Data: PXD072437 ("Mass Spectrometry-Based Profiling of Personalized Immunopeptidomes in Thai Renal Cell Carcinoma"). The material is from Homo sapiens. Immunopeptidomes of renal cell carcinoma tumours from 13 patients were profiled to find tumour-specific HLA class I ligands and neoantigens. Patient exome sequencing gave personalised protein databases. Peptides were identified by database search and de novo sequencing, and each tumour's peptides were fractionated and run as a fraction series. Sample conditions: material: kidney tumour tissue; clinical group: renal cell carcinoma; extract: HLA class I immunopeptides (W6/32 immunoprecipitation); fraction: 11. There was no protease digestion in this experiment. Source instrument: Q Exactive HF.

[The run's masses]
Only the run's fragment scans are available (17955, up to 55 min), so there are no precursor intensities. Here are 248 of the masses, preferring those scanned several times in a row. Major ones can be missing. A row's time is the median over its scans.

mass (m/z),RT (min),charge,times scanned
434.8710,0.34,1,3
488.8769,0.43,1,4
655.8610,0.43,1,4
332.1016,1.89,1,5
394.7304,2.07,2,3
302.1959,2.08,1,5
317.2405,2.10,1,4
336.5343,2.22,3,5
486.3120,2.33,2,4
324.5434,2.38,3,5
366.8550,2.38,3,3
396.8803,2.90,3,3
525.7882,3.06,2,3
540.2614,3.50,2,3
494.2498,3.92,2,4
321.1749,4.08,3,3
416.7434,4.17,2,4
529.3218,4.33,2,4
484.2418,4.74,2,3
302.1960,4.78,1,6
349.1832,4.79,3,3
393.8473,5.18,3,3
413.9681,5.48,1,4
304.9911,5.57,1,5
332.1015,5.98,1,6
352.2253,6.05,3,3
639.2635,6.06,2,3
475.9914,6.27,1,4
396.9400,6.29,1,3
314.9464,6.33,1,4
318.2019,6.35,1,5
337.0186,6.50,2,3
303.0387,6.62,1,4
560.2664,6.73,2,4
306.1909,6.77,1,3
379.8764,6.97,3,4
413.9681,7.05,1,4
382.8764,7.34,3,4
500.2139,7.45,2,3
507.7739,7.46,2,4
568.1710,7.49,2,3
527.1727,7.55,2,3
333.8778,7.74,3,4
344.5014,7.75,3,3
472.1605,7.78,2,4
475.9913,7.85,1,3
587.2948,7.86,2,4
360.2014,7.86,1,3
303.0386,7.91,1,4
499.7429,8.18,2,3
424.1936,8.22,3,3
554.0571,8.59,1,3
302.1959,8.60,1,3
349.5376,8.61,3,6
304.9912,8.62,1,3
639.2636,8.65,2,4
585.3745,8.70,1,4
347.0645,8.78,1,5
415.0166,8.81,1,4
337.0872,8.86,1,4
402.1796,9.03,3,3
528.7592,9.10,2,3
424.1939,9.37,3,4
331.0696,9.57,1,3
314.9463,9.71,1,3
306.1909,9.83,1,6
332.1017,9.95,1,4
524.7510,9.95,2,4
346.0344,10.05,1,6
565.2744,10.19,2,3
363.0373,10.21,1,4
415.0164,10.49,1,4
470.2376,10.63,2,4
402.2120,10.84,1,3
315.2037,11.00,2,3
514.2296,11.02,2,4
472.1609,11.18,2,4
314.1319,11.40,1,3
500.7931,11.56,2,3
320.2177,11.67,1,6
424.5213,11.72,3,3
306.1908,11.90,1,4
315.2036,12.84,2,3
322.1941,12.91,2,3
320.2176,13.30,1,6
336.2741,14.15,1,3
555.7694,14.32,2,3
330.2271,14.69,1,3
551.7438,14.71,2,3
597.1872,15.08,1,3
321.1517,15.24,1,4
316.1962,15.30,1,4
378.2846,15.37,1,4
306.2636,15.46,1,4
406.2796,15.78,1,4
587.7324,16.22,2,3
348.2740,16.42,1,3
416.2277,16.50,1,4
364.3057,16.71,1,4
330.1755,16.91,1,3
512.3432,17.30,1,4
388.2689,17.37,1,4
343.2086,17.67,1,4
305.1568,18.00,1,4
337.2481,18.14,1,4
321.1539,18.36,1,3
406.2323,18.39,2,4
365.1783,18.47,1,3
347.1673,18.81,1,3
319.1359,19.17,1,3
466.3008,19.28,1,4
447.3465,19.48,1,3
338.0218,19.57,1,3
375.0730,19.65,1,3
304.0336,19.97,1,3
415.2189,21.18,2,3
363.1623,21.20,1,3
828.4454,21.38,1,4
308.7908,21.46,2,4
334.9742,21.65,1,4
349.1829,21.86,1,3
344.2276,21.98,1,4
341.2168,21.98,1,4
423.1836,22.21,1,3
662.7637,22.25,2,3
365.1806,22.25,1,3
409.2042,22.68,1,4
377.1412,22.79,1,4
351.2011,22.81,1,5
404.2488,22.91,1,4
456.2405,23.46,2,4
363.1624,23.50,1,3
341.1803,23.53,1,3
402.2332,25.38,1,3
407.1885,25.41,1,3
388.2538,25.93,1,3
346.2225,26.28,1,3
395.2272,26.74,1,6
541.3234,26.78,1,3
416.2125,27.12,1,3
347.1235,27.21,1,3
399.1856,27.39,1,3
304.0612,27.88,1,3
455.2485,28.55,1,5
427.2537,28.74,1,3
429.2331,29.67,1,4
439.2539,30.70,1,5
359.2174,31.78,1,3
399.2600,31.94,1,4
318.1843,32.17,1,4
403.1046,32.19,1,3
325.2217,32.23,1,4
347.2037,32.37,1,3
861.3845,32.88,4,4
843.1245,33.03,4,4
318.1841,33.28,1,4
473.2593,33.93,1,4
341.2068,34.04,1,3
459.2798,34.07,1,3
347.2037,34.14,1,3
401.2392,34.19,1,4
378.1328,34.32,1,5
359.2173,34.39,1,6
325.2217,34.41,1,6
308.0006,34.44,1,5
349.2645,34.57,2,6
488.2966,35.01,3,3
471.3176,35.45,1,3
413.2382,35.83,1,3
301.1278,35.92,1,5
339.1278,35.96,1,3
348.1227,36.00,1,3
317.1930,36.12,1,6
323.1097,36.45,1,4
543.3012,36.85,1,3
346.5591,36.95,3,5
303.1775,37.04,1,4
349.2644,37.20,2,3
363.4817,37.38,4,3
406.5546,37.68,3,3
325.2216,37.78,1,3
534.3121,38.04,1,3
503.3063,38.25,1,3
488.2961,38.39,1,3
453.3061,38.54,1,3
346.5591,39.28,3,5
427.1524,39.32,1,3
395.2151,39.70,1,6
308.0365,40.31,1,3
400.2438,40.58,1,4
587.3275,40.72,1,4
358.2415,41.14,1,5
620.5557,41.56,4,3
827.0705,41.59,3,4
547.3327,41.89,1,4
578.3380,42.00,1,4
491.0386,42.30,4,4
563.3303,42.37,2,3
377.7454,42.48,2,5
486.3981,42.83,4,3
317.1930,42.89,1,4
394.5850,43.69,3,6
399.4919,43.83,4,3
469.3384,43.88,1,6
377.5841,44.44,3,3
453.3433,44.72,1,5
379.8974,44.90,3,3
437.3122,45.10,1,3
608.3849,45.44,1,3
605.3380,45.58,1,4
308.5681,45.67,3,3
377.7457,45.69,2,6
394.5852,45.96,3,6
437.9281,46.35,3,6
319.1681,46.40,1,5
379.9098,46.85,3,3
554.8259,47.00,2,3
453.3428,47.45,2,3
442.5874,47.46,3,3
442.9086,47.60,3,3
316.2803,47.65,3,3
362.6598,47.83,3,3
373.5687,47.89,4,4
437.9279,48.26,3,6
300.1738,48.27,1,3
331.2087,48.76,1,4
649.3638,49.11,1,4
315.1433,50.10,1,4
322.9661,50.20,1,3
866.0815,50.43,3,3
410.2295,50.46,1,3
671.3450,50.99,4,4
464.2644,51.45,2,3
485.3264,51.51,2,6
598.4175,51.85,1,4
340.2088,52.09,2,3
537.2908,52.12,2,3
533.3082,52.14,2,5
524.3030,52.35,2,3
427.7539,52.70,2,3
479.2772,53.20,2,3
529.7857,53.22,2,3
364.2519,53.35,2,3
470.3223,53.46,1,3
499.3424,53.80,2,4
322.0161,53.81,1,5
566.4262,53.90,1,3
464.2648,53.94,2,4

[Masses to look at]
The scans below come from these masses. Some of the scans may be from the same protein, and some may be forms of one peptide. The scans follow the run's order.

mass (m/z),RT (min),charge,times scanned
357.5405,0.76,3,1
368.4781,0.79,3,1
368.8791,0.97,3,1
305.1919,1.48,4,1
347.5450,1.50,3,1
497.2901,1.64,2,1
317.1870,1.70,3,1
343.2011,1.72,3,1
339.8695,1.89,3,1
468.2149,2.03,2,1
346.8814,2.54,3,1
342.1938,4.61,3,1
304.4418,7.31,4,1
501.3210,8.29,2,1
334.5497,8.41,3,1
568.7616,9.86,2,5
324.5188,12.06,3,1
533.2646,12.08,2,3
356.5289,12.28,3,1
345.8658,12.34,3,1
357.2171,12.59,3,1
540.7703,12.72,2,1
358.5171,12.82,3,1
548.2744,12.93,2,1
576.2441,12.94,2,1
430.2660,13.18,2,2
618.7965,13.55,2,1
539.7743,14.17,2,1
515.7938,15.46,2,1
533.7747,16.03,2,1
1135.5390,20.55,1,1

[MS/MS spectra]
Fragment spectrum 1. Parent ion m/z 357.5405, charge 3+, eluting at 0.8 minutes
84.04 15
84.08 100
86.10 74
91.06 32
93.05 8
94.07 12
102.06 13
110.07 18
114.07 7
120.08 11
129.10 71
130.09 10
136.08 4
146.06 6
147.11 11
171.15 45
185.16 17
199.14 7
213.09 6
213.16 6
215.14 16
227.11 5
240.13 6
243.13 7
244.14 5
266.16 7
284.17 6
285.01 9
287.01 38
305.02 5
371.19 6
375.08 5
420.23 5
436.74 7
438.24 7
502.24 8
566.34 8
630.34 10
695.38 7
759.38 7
Sequences that fit:
- VVLEKAM[Oxidation]HK - high
Protein: Ras and Rab interactor 2 (RIN2, Q8WYP3)
Identified fragments: 147.11 -> y1, 284.17 -> y2, 502.24 -> y4, 630.34 -> y5, 759.38 -> y6, 436.74 -> y7++, 199.14 -> b2, 129.10 -> y1-H2O, 130.09 -> y1-NH3, 266.16 -> y2-H2O, 438.24 -> y4-CH4SO, 566.34 -> y5-CH4SO, 695.38 -> y6-CH4SO, 371.19 -> y6-H2O++, 171.15 -> a2, 84.04 -> immonium E-H2O, 84.08 -> immonium K-NH3, 86.10 -> immonium L/I, 102.06 -> immonium E, 110.07 -> immonium H

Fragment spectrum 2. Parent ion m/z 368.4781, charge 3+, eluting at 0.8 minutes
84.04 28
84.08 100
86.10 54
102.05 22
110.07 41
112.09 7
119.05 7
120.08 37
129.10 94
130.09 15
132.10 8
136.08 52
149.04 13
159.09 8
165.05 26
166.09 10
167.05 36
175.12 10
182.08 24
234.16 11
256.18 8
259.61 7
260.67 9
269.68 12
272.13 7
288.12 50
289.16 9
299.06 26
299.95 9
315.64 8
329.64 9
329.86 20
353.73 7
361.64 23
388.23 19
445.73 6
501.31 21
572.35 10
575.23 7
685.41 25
Sequences that fit:
- HQHDGM[Oxidation]EAY - high
Protein: Coagulation factor VIII (F8, P00451)
Identified fragments: 182.08 -> y1, 259.61 -> b4++, 575.23 -> b5, 288.12 -> b5++, 361.64 -> b6++, 84.04 -> immonium E-H2O, 102.05 -> immonium E, 110.07 -> immonium H, 136.08 -> immonium Y

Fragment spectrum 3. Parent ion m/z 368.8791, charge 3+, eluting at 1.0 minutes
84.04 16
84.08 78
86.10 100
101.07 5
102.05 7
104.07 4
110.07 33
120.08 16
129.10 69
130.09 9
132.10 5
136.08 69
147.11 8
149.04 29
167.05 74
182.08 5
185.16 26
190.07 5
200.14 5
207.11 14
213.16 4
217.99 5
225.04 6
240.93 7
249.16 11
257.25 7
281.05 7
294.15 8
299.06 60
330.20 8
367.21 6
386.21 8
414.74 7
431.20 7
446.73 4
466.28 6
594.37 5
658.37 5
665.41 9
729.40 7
Sequences that fit:
- VLYAKVHM[Oxidation]K - high
Protein: Activating signal cointegrator 1 complex subunit 1 (ASCC1, Q8N9N2)
Identified fragments: 147.11 -> y1, 294.15 -> y2, 431.20 -> y3, 658.37 -> y5, 729.40 -> y6, 446.73 -> y7++, 213.16 -> b2, 129.10 -> y1-H2O, 130.09 -> y1-NH3, 367.21 -> y3-CH4SO, 466.28 -> y4-CH4SO, 594.37 -> y5-CH4SO, 665.41 -> y6-CH4SO, 414.74 -> y7-CH4SO++, 185.16 -> a2, 84.08 -> immonium K-NH3, 86.10 -> immonium L/I, 110.07 -> immonium H, 136.08 -> immonium Y

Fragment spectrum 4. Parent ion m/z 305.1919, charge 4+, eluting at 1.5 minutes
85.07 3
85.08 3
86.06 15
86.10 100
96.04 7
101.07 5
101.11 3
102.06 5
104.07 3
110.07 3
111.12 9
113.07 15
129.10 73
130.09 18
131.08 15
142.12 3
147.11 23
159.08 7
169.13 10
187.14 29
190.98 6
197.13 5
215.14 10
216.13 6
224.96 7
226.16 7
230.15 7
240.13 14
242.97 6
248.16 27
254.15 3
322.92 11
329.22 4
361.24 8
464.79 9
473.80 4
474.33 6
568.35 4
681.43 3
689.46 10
Sequences that fit:
- GTIEKSKLITK - high
Protein: Neurobeachin-like protein 1 (NBEAL1, Q6ZS30)
Identified fragments: 147.11 -> y1, 248.16 -> y2, 361.24 -> y3, 474.33 -> y4, 689.46 -> y6, 473.80 -> y8++, 159.08 -> b2, 129.10 -> y1-H2O, 130.09 -> y1-NH3, 230.15 -> y2-H2O, 464.79 -> y8-H2O++, 254.15 -> b3-H2O, 131.08 -> a2, 187.14 -> TI-CO internal, 197.13 -> TI-H2O internal, 215.14 -> TI internal, 216.13 -> KS internal, 329.22 -> SKL internal, 86.10 -> immonium L/I, 101.11 -> immonium K, 102.06 -> immonium E

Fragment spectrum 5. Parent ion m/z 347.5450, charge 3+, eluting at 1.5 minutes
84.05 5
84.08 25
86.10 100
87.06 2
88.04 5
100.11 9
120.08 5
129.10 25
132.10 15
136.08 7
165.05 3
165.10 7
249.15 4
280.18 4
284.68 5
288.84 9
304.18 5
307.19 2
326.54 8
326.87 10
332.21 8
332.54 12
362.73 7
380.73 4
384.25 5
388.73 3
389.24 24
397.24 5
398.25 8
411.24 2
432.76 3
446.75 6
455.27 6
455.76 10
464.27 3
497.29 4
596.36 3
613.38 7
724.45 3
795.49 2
Sequences that fit:
- [Gln->pyro-Glu]-QTKRVKANL - high
Protein: Myosin-9 (MYH9, P35579)
Identified fragments: 132.10 -> y1, 497.29 -> b4, 249.15 -> b4++, 596.36 -> b5, 724.45 -> b6, 362.73 -> b6++, 795.49 -> b7, 398.25 -> b7++, 455.27 -> b8++, 389.24 -> b7-H2O++, 446.75 -> b8-NH3++, 84.05 -> a1, 84.08 -> immonium K-NH3, 86.10 -> immonium L/I, 87.06 -> immonium N

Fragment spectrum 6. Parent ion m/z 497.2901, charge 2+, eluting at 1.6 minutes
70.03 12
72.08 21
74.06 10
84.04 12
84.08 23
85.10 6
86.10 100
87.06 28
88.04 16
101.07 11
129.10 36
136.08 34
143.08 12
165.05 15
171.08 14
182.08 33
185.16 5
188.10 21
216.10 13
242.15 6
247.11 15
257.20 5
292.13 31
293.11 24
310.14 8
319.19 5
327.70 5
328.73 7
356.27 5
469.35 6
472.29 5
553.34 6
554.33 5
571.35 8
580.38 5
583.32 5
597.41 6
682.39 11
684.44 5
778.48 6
Sequences that fit:
- NTKKVIQY - high
Protein: Myosin-9 (MYH9, P35579) (or a close relative)
Identified fragments: 182.08 -> y1, 310.14 -> y2, 778.48 -> y6, 216.10 -> b2, 472.29 -> b4, 571.35 -> b5, 684.44 -> b6, 292.13 -> y2-H2O, 293.11 -> y2-NH3, 553.34 -> b5-H2O, 554.33 -> b5-NH3, 87.06 -> a1, 188.10 -> a2, 242.15 -> IQ internal, 257.20 -> KK internal, 356.27 -> KKV internal, 469.35 -> KKVI internal, 72.08 -> immonium V, 74.06 -> immonium T, 84.04 -> immonium Q-NH3, 84.08 -> immonium K-NH3, 86.10 -> immonium L/I, 101.07 -> immonium Q, 136.08 -> immonium Y

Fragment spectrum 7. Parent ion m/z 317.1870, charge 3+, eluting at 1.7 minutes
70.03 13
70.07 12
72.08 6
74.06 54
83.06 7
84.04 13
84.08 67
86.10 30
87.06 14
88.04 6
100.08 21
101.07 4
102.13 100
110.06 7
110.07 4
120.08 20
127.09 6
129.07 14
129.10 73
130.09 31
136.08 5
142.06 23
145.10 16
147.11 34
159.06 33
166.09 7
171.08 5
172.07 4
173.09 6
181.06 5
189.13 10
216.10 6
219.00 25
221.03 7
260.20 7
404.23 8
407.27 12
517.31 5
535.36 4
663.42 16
Sequences that fit:
- ATNGAKFLK - high
Protein: Spermatogenesis-associated protein 20 (SPATA20, Q8TB22)
Identified fragments: 147.11 -> y1, 74.06 -> y1++, 260.20 -> y2, 407.27 -> y3, 535.36 -> y4, 663.42 -> y6, 173.09 -> b2, 129.10 -> y1-H2O, 130.09 -> y1-NH3, 145.10 -> a2, 404.23 -> GAKF internal, 84.08 -> immonium K-NH3, 86.10 -> immonium L/I, 87.06 -> immonium N, 120.08 -> immonium F

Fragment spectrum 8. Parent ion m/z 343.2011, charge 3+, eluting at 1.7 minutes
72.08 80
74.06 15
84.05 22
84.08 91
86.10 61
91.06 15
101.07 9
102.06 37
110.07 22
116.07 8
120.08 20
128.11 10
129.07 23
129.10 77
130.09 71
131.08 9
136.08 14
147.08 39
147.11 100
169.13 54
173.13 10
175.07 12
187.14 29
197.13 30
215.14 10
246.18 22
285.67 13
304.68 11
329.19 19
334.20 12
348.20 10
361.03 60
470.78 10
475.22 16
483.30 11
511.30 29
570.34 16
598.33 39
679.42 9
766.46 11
Sequences that fit:
- SSSRGPLPVK - high
Protein: RNA-binding motif protein, X chromosome (RBMX, P38159) (or a close relative)
Identified fragments: 147.11 -> y1, 74.06 -> y1++, 246.18 -> y2, 470.78 -> y9++, 175.07 -> b2, 475.22 -> b5, 129.10 -> y1-H2O, 130.09 -> y1-NH3, 147.08 -> a2, 72.08 -> immonium V, 84.08 -> immonium K-NH3, 86.10 -> immonium L/I

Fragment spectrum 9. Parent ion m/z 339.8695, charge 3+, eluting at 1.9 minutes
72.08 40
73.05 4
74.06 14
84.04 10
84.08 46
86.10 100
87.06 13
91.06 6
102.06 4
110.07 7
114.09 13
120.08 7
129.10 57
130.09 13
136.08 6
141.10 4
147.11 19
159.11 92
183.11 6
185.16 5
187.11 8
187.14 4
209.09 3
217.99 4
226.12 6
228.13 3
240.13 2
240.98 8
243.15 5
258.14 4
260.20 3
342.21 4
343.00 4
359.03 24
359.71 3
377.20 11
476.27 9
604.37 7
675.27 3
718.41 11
Sequences that fit:
- SVINKVTEK - high
Protein: Serine/threonine-protein kinase RIO1 (RIOK1, Q9BRS2)
Identified fragments: 147.11 -> y1, 74.06 -> y1++, 377.20 -> y3, 476.27 -> y4, 604.37 -> y5, 718.41 -> y6, 359.71 -> y6++, 187.11 -> b2, 129.10 -> y1-H2O, 130.09 -> y1-NH3, 258.14 -> y2-H2O, 159.11 -> a2, 228.13 -> IN internal, 243.15 -> NK internal, 342.21 -> NKV internal, 72.08 -> immonium V, 84.04 -> immonium E-H2O, 84.08 -> immonium K-NH3, 86.10 -> immonium L/I, 87.06 -> immonium N, 102.06 -> immonium E

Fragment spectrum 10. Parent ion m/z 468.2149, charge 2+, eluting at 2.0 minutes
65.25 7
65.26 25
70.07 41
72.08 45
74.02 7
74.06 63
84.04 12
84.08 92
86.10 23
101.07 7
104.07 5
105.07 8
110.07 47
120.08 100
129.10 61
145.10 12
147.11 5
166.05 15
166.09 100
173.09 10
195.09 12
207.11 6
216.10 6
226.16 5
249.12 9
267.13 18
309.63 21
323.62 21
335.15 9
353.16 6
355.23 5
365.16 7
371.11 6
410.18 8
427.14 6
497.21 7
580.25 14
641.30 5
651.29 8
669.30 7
Sequences that fit:
- SQHGSTATF - high
Protein: Alpha-protein kinase 3 (ALPK3, Q96L96)
Identified fragments: 166.09 -> y1, 267.13 -> y2, 216.10 -> b2, 353.16 -> b3, 410.18 -> b4, 497.21 -> b5, 669.30 -> b7, 335.15 -> b7++, 249.12 -> y2-H2O, 580.25 -> b6-H2O, 651.29 -> b7-H2O, 641.30 -> a7, 74.06 -> immonium T, 84.04 -> immonium Q-NH3, 101.07 -> immonium Q, 110.07 -> immonium H, 120.08 -> immonium F

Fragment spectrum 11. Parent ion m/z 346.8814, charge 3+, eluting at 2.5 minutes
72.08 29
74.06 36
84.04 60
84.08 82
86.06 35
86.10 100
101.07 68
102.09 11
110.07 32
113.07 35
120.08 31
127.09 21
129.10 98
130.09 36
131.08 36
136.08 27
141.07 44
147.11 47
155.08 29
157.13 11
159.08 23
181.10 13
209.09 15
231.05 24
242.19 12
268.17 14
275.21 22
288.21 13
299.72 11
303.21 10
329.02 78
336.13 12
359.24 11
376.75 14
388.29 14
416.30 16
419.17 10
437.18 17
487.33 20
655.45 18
Sequences that fit:
- GTQPGPLLKK - high
Protein: Inter-alpha-trypsin inhibitor heavy chain H5 (ITIH5, Q86UX2)
Identified fragments: 147.11 -> y1, 74.06 -> y1++, 275.21 -> y2, 388.29 -> y3, 299.72 -> y5++, 655.45 -> y6, 376.75 -> y7++, 159.08 -> b2, 129.10 -> y1-H2O, 130.09 -> y1-NH3, 141.07 -> b2-H2O, 131.08 -> a2, 268.17 -> GPL internal, 84.04 -> immonium Q-NH3, 84.08 -> immonium K-NH3, 86.10 -> immonium L/I, 101.07 -> immonium Q

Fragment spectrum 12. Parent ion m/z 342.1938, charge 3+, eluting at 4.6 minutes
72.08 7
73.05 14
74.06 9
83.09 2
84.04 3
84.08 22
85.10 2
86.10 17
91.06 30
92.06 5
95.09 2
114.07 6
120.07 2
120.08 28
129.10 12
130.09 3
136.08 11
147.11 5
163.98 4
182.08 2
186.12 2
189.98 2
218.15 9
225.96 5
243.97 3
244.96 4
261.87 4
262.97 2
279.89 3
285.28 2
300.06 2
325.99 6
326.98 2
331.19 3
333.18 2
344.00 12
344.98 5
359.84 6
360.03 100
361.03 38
Sequences that fit:
- KTTIFTDAK - fairly high
Protein: Elongin-B (ELOB, Q15370)
Identified fragments: 147.11 -> y1, 74.06 -> y1++, 218.15 -> y2, 333.18 -> y3, 331.19 -> b3, 129.10 -> y1-H2O, 130.09 -> y1-NH3, 84.08 -> immonium K-NH3, 86.10 -> immonium L/I, 120.08 -> immonium F

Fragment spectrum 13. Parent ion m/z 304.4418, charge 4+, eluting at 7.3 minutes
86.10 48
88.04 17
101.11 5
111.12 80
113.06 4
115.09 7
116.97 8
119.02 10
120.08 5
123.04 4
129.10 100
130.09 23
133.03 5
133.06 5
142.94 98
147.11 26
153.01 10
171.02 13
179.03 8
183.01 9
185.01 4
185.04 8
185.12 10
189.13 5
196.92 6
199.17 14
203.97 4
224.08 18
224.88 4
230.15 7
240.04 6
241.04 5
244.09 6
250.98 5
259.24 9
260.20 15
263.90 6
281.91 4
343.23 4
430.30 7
Sequences that fit:
- KTLDQAKAVLK - high
Protein: RNA cytidine acetyltransferase (NAT10, Q9H0A0)
Identified fragments: 147.11 -> y1, 260.20 -> y2, 430.30 -> y4, 230.15 -> b2, 343.23 -> b3, 129.10 -> y1-H2O, 130.09 -> y1-NH3, 101.11 -> a1, 86.10 -> immonium L/I, 88.04 -> immonium D

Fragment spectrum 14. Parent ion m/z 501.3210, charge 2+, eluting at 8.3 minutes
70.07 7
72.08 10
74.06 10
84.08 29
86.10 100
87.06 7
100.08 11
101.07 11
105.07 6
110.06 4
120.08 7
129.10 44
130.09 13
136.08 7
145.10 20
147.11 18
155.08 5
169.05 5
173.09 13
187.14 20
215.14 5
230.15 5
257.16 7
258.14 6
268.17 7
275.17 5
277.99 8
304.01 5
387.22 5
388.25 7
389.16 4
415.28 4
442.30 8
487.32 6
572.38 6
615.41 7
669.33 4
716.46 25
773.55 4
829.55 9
Sequences that fit:
- ATITKVLQK - high
Protein: 3'-5' exoribonuclease HELZ2 (HELZ2, Q9BYK8)
Identified fragments: 147.11 -> y1, 275.17 -> y2, 388.25 -> y3, 487.32 -> y4, 615.41 -> y5, 716.46 -> y6, 829.55 -> y7, 415.28 -> y7++, 173.09 -> b2, 387.22 -> b4, 129.10 -> y1-H2O, 130.09 -> y1-NH3, 257.16 -> y2-H2O, 258.14 -> y2-NH3, 155.08 -> b2-H2O, 268.17 -> b3-H2O, 145.10 -> a2, 187.14 -> TI-CO internal, 215.14 -> TI internal, 230.15 -> TK internal, 442.30 -> ITKV internal, 72.08 -> immonium V, 74.06 -> immonium T, 84.08 -> immonium K-NH3, 86.10 -> immonium L/I, 101.07 -> immonium Q

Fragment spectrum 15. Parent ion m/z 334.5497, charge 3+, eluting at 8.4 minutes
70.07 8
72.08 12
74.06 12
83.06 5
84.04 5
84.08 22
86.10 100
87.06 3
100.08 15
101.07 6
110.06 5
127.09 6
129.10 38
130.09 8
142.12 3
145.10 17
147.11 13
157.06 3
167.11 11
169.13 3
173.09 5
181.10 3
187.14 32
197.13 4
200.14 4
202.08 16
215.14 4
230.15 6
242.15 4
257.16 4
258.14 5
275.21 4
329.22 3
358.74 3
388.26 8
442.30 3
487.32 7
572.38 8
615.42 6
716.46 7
The same neutral mass as scan 14, in a different charge state and at about the same time. The peaks in common include scan 14's b2, y1, y3, y4, y5 and y6.
Sequences that fit:
- ATITKVLQK - high
Protein: 3'-5' exoribonuclease HELZ2 (HELZ2, Q9BYK8)
Identified fragments: 147.11 -> y1, 74.06 -> y1++, 388.26 -> y3, 487.32 -> y4, 615.42 -> y5, 716.46 -> y6, 358.74 -> y6++, 173.09 -> b2, 129.10 -> y1-H2O, 130.09 -> y1-NH3, 257.16 -> y2-H2O, 258.14 -> y2-NH3, 145.10 -> a2, 187.14 -> TI-CO internal, 197.13 -> TI-H2O internal, 215.14 -> TI internal, 230.15 -> TK internal, 242.15 -> LQ internal, 329.22 -> TKV internal, 442.30 -> ITKV internal, 72.08 -> immonium V, 84.04 -> immonium Q-NH3, 84.08 -> immonium K-NH3, 86.10 -> immonium L/I, 101.07 -> immonium Q

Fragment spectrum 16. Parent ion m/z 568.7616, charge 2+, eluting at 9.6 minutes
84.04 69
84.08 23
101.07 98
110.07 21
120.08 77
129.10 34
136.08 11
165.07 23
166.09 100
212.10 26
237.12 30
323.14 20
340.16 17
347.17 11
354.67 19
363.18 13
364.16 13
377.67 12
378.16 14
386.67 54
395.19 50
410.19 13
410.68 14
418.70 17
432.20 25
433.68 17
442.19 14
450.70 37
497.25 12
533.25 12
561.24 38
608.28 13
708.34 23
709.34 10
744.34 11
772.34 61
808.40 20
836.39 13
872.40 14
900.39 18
Sequences that fit:
- M[Oxidation]QREPNQAF - high
Protein: TAR DNA-binding protein 43 (TARDBP, Q13148)
Identified fragments: 166.09 -> y1, 237.12 -> y2, 432.20 -> b3, 561.24 -> b4, 772.34 -> b6, 386.67 -> b6++, 900.39 -> b7, 450.70 -> b7++, 347.17 -> y3-H2O, 212.10 -> b2-CH4SO, 497.25 -> b4-CH4SO, 708.34 -> b6-CH4SO, 377.67 -> b6-H2O++, 378.16 -> b6-NH3++, 836.39 -> b7-CH4SO, 442.19 -> b7-NH3++, 533.25 -> a4, 744.34 -> a6, 872.40 -> a7, 340.16 -> PNQ internal, 84.04 -> immonium E-H2O, 101.07 -> immonium Q, 120.08 -> immonium F

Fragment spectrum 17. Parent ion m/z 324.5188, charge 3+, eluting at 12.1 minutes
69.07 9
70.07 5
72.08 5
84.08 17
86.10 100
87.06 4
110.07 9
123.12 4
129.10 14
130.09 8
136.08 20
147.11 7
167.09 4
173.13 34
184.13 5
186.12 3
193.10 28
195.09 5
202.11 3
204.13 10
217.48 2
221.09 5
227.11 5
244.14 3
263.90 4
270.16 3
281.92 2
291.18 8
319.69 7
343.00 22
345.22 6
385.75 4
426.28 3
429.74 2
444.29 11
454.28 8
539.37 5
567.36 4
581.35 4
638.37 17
Sequences that fit:
- IGYGHVRAV - high
Protein: Ubiquitin carboxyl-terminal hydrolase 9X (USP9X, Q93008) (or a close relative)
Identified fragments: 345.22 -> y3, 444.29 -> y4, 581.35 -> y5, 291.18 -> y5++, 638.37 -> y6, 319.69 -> y6++, 429.74 -> y8++, 426.28 -> y4-H2O, 167.09 -> GH-CO internal, 193.10 -> GY-CO internal, 195.09 -> GH internal, 221.09 -> GY internal, 72.08 -> immonium V, 86.10 -> immonium L/I, 110.07 -> immonium H, 136.08 -> immonium Y

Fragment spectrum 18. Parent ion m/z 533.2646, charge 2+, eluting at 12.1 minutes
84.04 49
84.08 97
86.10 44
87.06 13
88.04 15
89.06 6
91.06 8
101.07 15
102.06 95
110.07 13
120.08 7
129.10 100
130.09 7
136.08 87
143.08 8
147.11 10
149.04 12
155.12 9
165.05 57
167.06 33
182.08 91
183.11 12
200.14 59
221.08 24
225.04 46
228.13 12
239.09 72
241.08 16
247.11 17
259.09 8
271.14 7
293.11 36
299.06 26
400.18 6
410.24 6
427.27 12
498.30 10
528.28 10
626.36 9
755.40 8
Sequences that fit:
- NLKAAQEEY - high
Protein: Fructose-bisphosphate aldolase A (ALDOA, P04075)
Identified fragments: 182.08 -> y1, 228.13 -> b2, 427.27 -> b4, 498.30 -> b5, 626.36 -> b6, 755.40 -> b7, 293.11 -> y2-H2O, 410.24 -> b4-NH3, 87.06 -> a1, 200.14 -> a2, 271.14 -> AAQ internal, 400.18 -> AAQE internal, 84.04 -> immonium E-H2O, 84.08 -> immonium K-NH3, 86.10 -> immonium L/I, 101.07 -> immonium Q, 102.06 -> immonium E, 136.08 -> immonium Y

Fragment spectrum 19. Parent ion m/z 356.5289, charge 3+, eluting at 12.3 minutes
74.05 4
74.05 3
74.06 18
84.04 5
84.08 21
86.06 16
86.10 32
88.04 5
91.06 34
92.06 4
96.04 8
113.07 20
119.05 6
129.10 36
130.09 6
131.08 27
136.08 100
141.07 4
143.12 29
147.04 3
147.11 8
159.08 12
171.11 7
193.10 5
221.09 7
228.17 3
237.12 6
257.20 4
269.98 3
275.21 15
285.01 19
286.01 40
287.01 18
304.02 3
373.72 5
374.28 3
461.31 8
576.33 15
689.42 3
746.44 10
Sequences that fit:
- GTYGLDSVKK - high
Protein: Germ cell-less protein-like 1 (GMCL1, Q96IK5)
Identified fragments: 147.11 -> y1, 74.06 -> y1++, 275.21 -> y2, 374.28 -> y3, 461.31 -> y4, 576.33 -> y5, 689.42 -> y6, 746.44 -> y7, 373.72 -> y7++, 159.08 -> b2, 129.10 -> y1-H2O, 130.09 -> y1-NH3, 257.20 -> y2-H2O, 141.07 -> b2-H2O, 131.08 -> a2, 143.12 -> GL-CO internal, 171.11 -> GL internal, 193.10 -> YG-CO internal, 221.09 -> YG internal, 228.17 -> VK internal, 84.08 -> immonium K-NH3, 86.10 -> immonium L/I, 88.04 -> immonium D, 136.08 -> immonium Y

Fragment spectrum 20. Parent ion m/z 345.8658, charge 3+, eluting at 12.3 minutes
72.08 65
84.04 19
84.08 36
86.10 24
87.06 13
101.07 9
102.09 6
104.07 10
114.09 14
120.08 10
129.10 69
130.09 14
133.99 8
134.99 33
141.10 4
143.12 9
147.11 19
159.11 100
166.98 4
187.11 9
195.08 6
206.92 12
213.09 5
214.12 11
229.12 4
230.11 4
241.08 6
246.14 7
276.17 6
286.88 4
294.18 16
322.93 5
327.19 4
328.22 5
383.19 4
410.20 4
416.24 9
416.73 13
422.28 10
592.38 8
Sequences that fit:
- DISQGLKFK - low
- SVQEGIKFK - low
The fragments do not clearly separate these candidates.
Identified fragments for the leading candidate: 147.11 -> y1, 294.18 -> y2, 422.28 -> y3, 592.38 -> y5, 229.12 -> b2, 129.10 -> y1-H2O, 130.09 -> y1-NH3, 276.17 -> y2-H2O, 84.04 -> immonium Q-NH3, 84.08 -> immonium K-NH3, 86.10 -> immonium L/I, 101.07 -> immonium Q, 120.08 -> immonium F

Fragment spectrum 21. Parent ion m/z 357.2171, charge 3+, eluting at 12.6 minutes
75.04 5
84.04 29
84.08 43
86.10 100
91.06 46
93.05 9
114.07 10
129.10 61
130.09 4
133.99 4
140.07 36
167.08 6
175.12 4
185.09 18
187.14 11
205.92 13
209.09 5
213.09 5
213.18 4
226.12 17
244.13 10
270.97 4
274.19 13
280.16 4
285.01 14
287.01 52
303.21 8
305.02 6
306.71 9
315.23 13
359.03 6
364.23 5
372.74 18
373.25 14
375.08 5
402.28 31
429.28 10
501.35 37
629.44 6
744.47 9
Sequences that fit:
- [Gln->pyro-Glu]-QTLDKVVRK - high
Protein: Phosphorylase b kinase regulatory subunit beta (PHKB, Q93100)
Identified fragments: 303.21 -> y2, 402.28 -> y3, 501.35 -> y4, 629.44 -> y5, 315.23 -> y5++, 744.47 -> y6, 372.74 -> y6++, 429.28 -> y7++, 213.09 -> b2, 129.10 -> y1-H2O, 130.09 -> y1-NH3, 306.71 -> y5-NH3++, 364.23 -> y6-NH3++, 84.04 -> a1, 185.09 -> a2, 244.13 -> DK internal, 84.08 -> immonium K-NH3, 86.10 -> immonium L/I

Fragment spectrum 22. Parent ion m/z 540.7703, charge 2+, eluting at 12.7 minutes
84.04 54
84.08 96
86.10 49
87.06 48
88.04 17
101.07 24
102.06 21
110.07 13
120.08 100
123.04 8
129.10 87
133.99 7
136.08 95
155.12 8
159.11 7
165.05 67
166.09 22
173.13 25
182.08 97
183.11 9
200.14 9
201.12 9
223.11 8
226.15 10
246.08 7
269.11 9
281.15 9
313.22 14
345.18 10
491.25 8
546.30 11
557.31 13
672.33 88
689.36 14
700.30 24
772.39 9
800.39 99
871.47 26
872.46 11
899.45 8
Sequences that fit:
- TVRAEDQVY - high
Protein: Kelch-like protein 7 (KLHL7, Q8IXQ5)
Identified fragments: 182.08 -> y1, 281.15 -> y2, 201.12 -> b2, 557.31 -> b5, 672.33 -> b6, 800.39 -> b7, 899.45 -> b8, 183.11 -> b2-H2O, 173.13 -> a2, 772.39 -> a7, 871.47 -> a8, 84.04 -> immonium E-H2O, 88.04 -> immonium D, 101.07 -> immonium Q, 102.06 -> immonium E, 136.08 -> immonium Y

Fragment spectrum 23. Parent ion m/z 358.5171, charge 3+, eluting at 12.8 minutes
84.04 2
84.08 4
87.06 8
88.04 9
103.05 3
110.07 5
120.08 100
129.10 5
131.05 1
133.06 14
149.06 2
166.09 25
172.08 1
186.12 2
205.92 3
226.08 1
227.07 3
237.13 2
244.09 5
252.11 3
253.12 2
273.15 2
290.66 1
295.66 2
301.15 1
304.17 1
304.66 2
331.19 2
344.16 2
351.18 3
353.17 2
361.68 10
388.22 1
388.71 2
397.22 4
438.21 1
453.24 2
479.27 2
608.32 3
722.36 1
Sequences that fit:
- DQKVHNVSF - high
Protein: Beta-parvin (PARVB, Q9HBI1)
Identified fragments: 166.09 -> y1, 253.12 -> y2, 244.09 -> b2, 608.32 -> b5, 304.66 -> b5++, 722.36 -> b6, 361.68 -> b6++, 226.08 -> b2-H2O, 227.07 -> b2-NH3, 453.24 -> b4-H2O, 295.66 -> b5-H2O++, 353.17 -> b6-NH3++, 88.04 -> a1, 237.13 -> VH internal, 252.11 -> HN internal, 301.15 -> NVS internal, 351.18 -> VHN internal, 438.21 -> HNVS internal, 479.27 -> KVHN internal, 84.04 -> immonium Q-NH3, 84.08 -> immonium K-NH3, 87.06 -> immonium N, 110.07 -> immonium H, 120.08 -> immonium F

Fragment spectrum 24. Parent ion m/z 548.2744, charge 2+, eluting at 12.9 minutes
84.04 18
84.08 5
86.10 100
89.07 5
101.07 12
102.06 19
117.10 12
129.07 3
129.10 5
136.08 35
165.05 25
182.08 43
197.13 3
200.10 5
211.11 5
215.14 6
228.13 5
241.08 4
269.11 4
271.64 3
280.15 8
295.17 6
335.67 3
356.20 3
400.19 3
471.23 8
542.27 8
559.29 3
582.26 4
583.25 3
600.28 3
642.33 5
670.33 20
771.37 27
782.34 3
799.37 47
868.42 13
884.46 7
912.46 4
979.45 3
Sequences that fit:
- VQSDRQLSY - fairly high
Protein: 3'-5' exoribonuclease HELZ2 (HELZ2, Q9BYK8)
Identified fragments: 182.08 -> y1, 269.11 -> y2, 868.42 -> y7, 228.13 -> b2, 979.45 -> y8-NH3, 211.11 -> b2-NH3, 84.04 -> immonium Q-NH3, 86.10 -> immonium L/I, 101.07 -> immonium Q, 136.08 -> immonium Y

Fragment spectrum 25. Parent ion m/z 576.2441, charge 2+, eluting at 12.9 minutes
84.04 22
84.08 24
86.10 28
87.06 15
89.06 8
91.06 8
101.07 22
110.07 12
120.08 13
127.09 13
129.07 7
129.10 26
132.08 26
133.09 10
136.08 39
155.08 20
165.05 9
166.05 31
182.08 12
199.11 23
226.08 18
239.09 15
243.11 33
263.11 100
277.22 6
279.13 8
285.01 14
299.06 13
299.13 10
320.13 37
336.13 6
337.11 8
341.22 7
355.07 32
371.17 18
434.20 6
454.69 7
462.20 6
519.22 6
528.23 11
Sequences that fit:
- NQQPSNYGPM[Oxidation] - medium
Protein: Heterogeneous nuclear ribonucleoproteins A2/B1 (HNRNPA2B1, P22626), if the peptide is right
Identified fragments: 166.05 -> y1, 263.11 -> y2, 320.13 -> y3, 243.11 -> b2, 371.17 -> b3, 199.11 -> y2-CH4SO, 226.08 -> b2-NH3, 87.06 -> a1, 299.13 -> PSN internal, 462.20 -> PSNY internal, 519.22 -> PSNYG internal, 84.04 -> immonium Q-NH3, 101.07 -> immonium Q, 136.08 -> immonium Y

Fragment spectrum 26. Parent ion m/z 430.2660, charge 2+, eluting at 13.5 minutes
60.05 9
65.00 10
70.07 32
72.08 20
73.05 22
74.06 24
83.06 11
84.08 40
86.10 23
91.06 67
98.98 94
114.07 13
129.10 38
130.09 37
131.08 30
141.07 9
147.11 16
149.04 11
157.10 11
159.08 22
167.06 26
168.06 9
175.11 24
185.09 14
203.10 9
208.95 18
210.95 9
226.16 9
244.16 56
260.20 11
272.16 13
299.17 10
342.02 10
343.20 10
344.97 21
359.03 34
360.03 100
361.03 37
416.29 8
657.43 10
Sequences that fit:
- TTAAVGVLK - fairly high
Protein: Lysine-specific demethylase RSBN1L (RSBN1L, Q6PCB5)
Identified fragments: 147.11 -> y1, 260.20 -> y2, 416.29 -> y4, 657.43 -> y7, 203.10 -> b2, 129.10 -> y1-H2O, 130.09 -> y1-NH3, 185.09 -> b2-H2O, 74.06 -> a1, 175.11 -> a2, 299.17 -> AAVG internal, 343.20 -> TAAV internal, 72.08 -> immonium V, 84.08 -> immonium K-NH3, 86.10 -> immonium L/I

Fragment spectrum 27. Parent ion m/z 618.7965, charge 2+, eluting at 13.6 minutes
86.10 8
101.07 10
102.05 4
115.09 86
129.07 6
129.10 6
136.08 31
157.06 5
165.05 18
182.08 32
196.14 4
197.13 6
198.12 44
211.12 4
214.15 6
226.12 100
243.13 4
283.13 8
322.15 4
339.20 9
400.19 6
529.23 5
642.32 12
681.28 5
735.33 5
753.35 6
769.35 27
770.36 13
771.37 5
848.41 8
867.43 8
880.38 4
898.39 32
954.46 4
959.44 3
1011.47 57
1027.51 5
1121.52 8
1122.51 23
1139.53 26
Sequences that fit:
- PQLEARGDSTY - high
Protein: Filamin-A (FLNA, P21333)
Identified fragments: 182.08 -> y1, 283.13 -> y2, 769.35 -> y7, 898.39 -> y8, 1011.47 -> y9, 1139.53 -> y10, 226.12 -> b2, 339.20 -> b3, 867.43 -> b8, 954.46 -> b9, 681.28 -> y6-NH3, 880.38 -> y8-H2O, 1121.52 -> y10-H2O, 1122.51 -> y10-NH3, 198.12 -> a2, 243.13 -> LE internal, 400.19 -> ARGD internal, 86.10 -> immonium L/I, 101.07 -> immonium Q, 102.05 -> immonium E, 136.08 -> immonium Y

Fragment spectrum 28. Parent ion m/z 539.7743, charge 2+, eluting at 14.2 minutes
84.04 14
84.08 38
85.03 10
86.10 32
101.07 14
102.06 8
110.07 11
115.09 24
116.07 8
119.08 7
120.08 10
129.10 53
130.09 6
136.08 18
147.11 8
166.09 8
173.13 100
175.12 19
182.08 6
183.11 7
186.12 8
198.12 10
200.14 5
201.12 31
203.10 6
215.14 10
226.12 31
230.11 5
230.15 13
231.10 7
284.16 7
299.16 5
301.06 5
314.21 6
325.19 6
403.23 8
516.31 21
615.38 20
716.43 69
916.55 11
Sequences that fit:
- PQVETKTEF - low
Protein: Raftlin-2 (RFTN2, Q52LD8), if the peptide is right
Identified fragments: 166.09 -> y1, 226.12 -> b2, 325.19 -> b3, 198.12 -> a2, 84.04 -> immonium E-H2O, 84.08 -> immonium K-NH3, 101.07 -> immonium Q, 102.06 -> immonium E, 120.08 -> immonium F

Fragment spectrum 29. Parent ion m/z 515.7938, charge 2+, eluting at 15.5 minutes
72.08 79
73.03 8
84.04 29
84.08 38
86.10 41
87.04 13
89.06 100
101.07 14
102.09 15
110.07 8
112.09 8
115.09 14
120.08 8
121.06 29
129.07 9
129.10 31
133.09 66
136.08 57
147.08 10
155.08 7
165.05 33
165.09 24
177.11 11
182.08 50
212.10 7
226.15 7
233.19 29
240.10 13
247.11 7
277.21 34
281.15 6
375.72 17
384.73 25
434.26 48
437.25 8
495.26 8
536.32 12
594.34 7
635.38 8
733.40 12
Sequences that fit:
- [Gln->pyro-Glu]-QQRVVRVY - high
Protein: Transmembrane protein 161A (TMEM161A, Q9NX61)
Identified fragments: 182.08 -> y1, 281.15 -> y2, 437.25 -> y3, 536.32 -> y4, 635.38 -> y5, 240.10 -> b2, 495.26 -> b4, 594.34 -> b5, 375.72 -> b6++, 733.40 -> b6-NH3, 84.04 -> a1, 212.10 -> a2, 72.08 -> immonium V, 101.07 -> immonium Q, 112.09 -> immonium R-NH3, 136.08 -> immonium Y

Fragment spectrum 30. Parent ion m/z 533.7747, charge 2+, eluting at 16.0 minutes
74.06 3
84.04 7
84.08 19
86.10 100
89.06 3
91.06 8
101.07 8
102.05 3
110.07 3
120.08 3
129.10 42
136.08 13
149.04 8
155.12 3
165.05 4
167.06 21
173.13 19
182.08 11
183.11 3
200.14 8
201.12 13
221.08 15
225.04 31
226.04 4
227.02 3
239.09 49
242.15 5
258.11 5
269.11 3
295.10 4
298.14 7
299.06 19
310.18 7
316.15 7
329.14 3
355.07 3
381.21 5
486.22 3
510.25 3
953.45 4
Sequences that fit:
- LSDLQEAKY - high
Protein: Coagulation factor VIII (F8, P00451)
Identified fragments: 182.08 -> y1, 310.18 -> y2, 381.21 -> y3, 510.25 -> y4, 953.45 -> y8, 201.12 -> b2, 316.15 -> b3, 183.11 -> b2-H2O, 298.14 -> b3-H2O, 173.13 -> a2, 329.14 -> QEA internal, 486.22 -> DLQE internal, 84.04 -> immonium E-H2O, 84.08 -> immonium K-NH3, 86.10 -> immonium L/I, 101.07 -> immonium Q, 102.05 -> immonium E, 136.08 -> immonium Y

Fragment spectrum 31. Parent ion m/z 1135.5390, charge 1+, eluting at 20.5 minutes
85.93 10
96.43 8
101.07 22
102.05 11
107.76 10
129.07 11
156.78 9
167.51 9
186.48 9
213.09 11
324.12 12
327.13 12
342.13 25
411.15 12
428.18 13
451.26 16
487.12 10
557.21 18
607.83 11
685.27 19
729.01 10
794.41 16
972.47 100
Sequences that fit:
- [Gln->pyro-Glu]-QTESQQIRY - high
Protein: Polyamine-transporting ATPase 13A3 (ATP13A3, Q9H7F0)
Identified fragments: 451.26 -> y3, 794.41 -> y6, 213.09 -> b2, 342.13 -> b3, 557.21 -> b5, 685.27 -> b6, 411.15 -> b4-H2O, 101.07 -> immonium Q, 102.05 -> immonium E

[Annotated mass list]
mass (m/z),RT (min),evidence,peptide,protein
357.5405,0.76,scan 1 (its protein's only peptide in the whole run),VVLEKAM[Oxidation]HK,RIN2 (rests on one peptide)
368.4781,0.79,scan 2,HQHDGM[Oxidation]EAY,F8
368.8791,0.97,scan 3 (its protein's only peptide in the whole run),VLYAKVHM[Oxidation]K,ASCC1 (rests on one peptide)
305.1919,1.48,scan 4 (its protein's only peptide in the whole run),GTIEKSKLITK,NBEAL1 (rests on one peptide)
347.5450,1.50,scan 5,[Gln->pyro-Glu]-QTKRVKANL,MYH9
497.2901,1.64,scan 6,NTKKVIQY,MYH9 (or a close relative)
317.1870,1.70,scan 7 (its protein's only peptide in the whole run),ATNGAKFLK,SPATA20 (rests on one peptide)
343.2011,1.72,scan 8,SSSRGPLPVK,RBMX (or a close relative)
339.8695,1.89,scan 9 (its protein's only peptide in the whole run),SVINKVTEK,RIOK1 (rests on one peptide)
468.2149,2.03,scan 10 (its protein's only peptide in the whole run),SQHGSTATF,ALPK3 (rests on one peptide)
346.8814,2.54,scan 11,GTQPGPLLKK,ITIH5
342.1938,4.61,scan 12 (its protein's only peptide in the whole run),KTTIFTDAK,ELOB (rests on one peptide)
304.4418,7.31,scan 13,KTLDQAKAVLK,NAT10
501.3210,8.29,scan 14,ATITKVLQK,HELZ2
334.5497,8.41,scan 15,ATITKVLQK,HELZ2
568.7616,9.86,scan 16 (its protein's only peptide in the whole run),M[Oxidation]QREPNQAF,TARDBP (rests on one peptide)
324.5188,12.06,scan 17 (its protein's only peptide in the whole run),IGYGHVRAV,USP9X (or a close relative) (rests on one peptide)
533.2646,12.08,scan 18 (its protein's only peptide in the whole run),NLKAAQEEY,ALDOA (rests on one peptide)
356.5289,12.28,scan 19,GTYGLDSVKK,GMCL1
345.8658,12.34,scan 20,DISQGLKFK (uncertain),-
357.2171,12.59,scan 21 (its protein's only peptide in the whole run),[Gln->pyro-Glu]-QTLDKVVRK,PHKB (rests on one peptide)
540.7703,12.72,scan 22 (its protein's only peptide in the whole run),TVRAEDQVY,KLHL7 (rests on one peptide)
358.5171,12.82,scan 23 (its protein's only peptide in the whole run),DQKVHNVSF,PARVB (rests on one peptide)
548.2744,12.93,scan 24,VQSDRQLSY,HELZ2
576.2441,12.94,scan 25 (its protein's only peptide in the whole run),NQQPSNYGPM[Oxidation] (uncertain),"HNRNPA2B1, if the peptide is right (rests on one peptide)"
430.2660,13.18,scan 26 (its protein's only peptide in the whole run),TTAAVGVLK,RSBN1L (rests on one peptide)
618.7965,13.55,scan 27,PQLEARGDSTY,FLNA
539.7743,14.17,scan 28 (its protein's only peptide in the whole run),PQVETKTEF (only a guess),"RFTN2, if the peptide is right (rests on one peptide)"
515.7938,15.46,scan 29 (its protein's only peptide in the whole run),[Gln->pyro-Glu]-QQRVVRVY,TMEM161A (rests on one peptide)
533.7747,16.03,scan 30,LSDLQEAKY,F8
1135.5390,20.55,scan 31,[Gln->pyro-Glu]-QTESQQIRY,ATP13A3

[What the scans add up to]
- Scans 2 and 30: 2 peptides of Coagulation factor VIII (F8, P00451). These scans cover residues 334-342 and 824-832 of its 2351 residues.
- Scans 5 and 6: 2 peptides of Myosin-9 (MYH9, P35579). These scans cover residues 183-190 and 1207-1215 of its 1960 residues. 1 of the peptides could also come from a close relative.
- Scans 14, 15 and 24: 2 peptides of 3'-5' exoribonuclease HELZ2 (HELZ2, Q9BYK8). These scans cover residues 1561-1569 and 1697-1705 of its 2896 residues.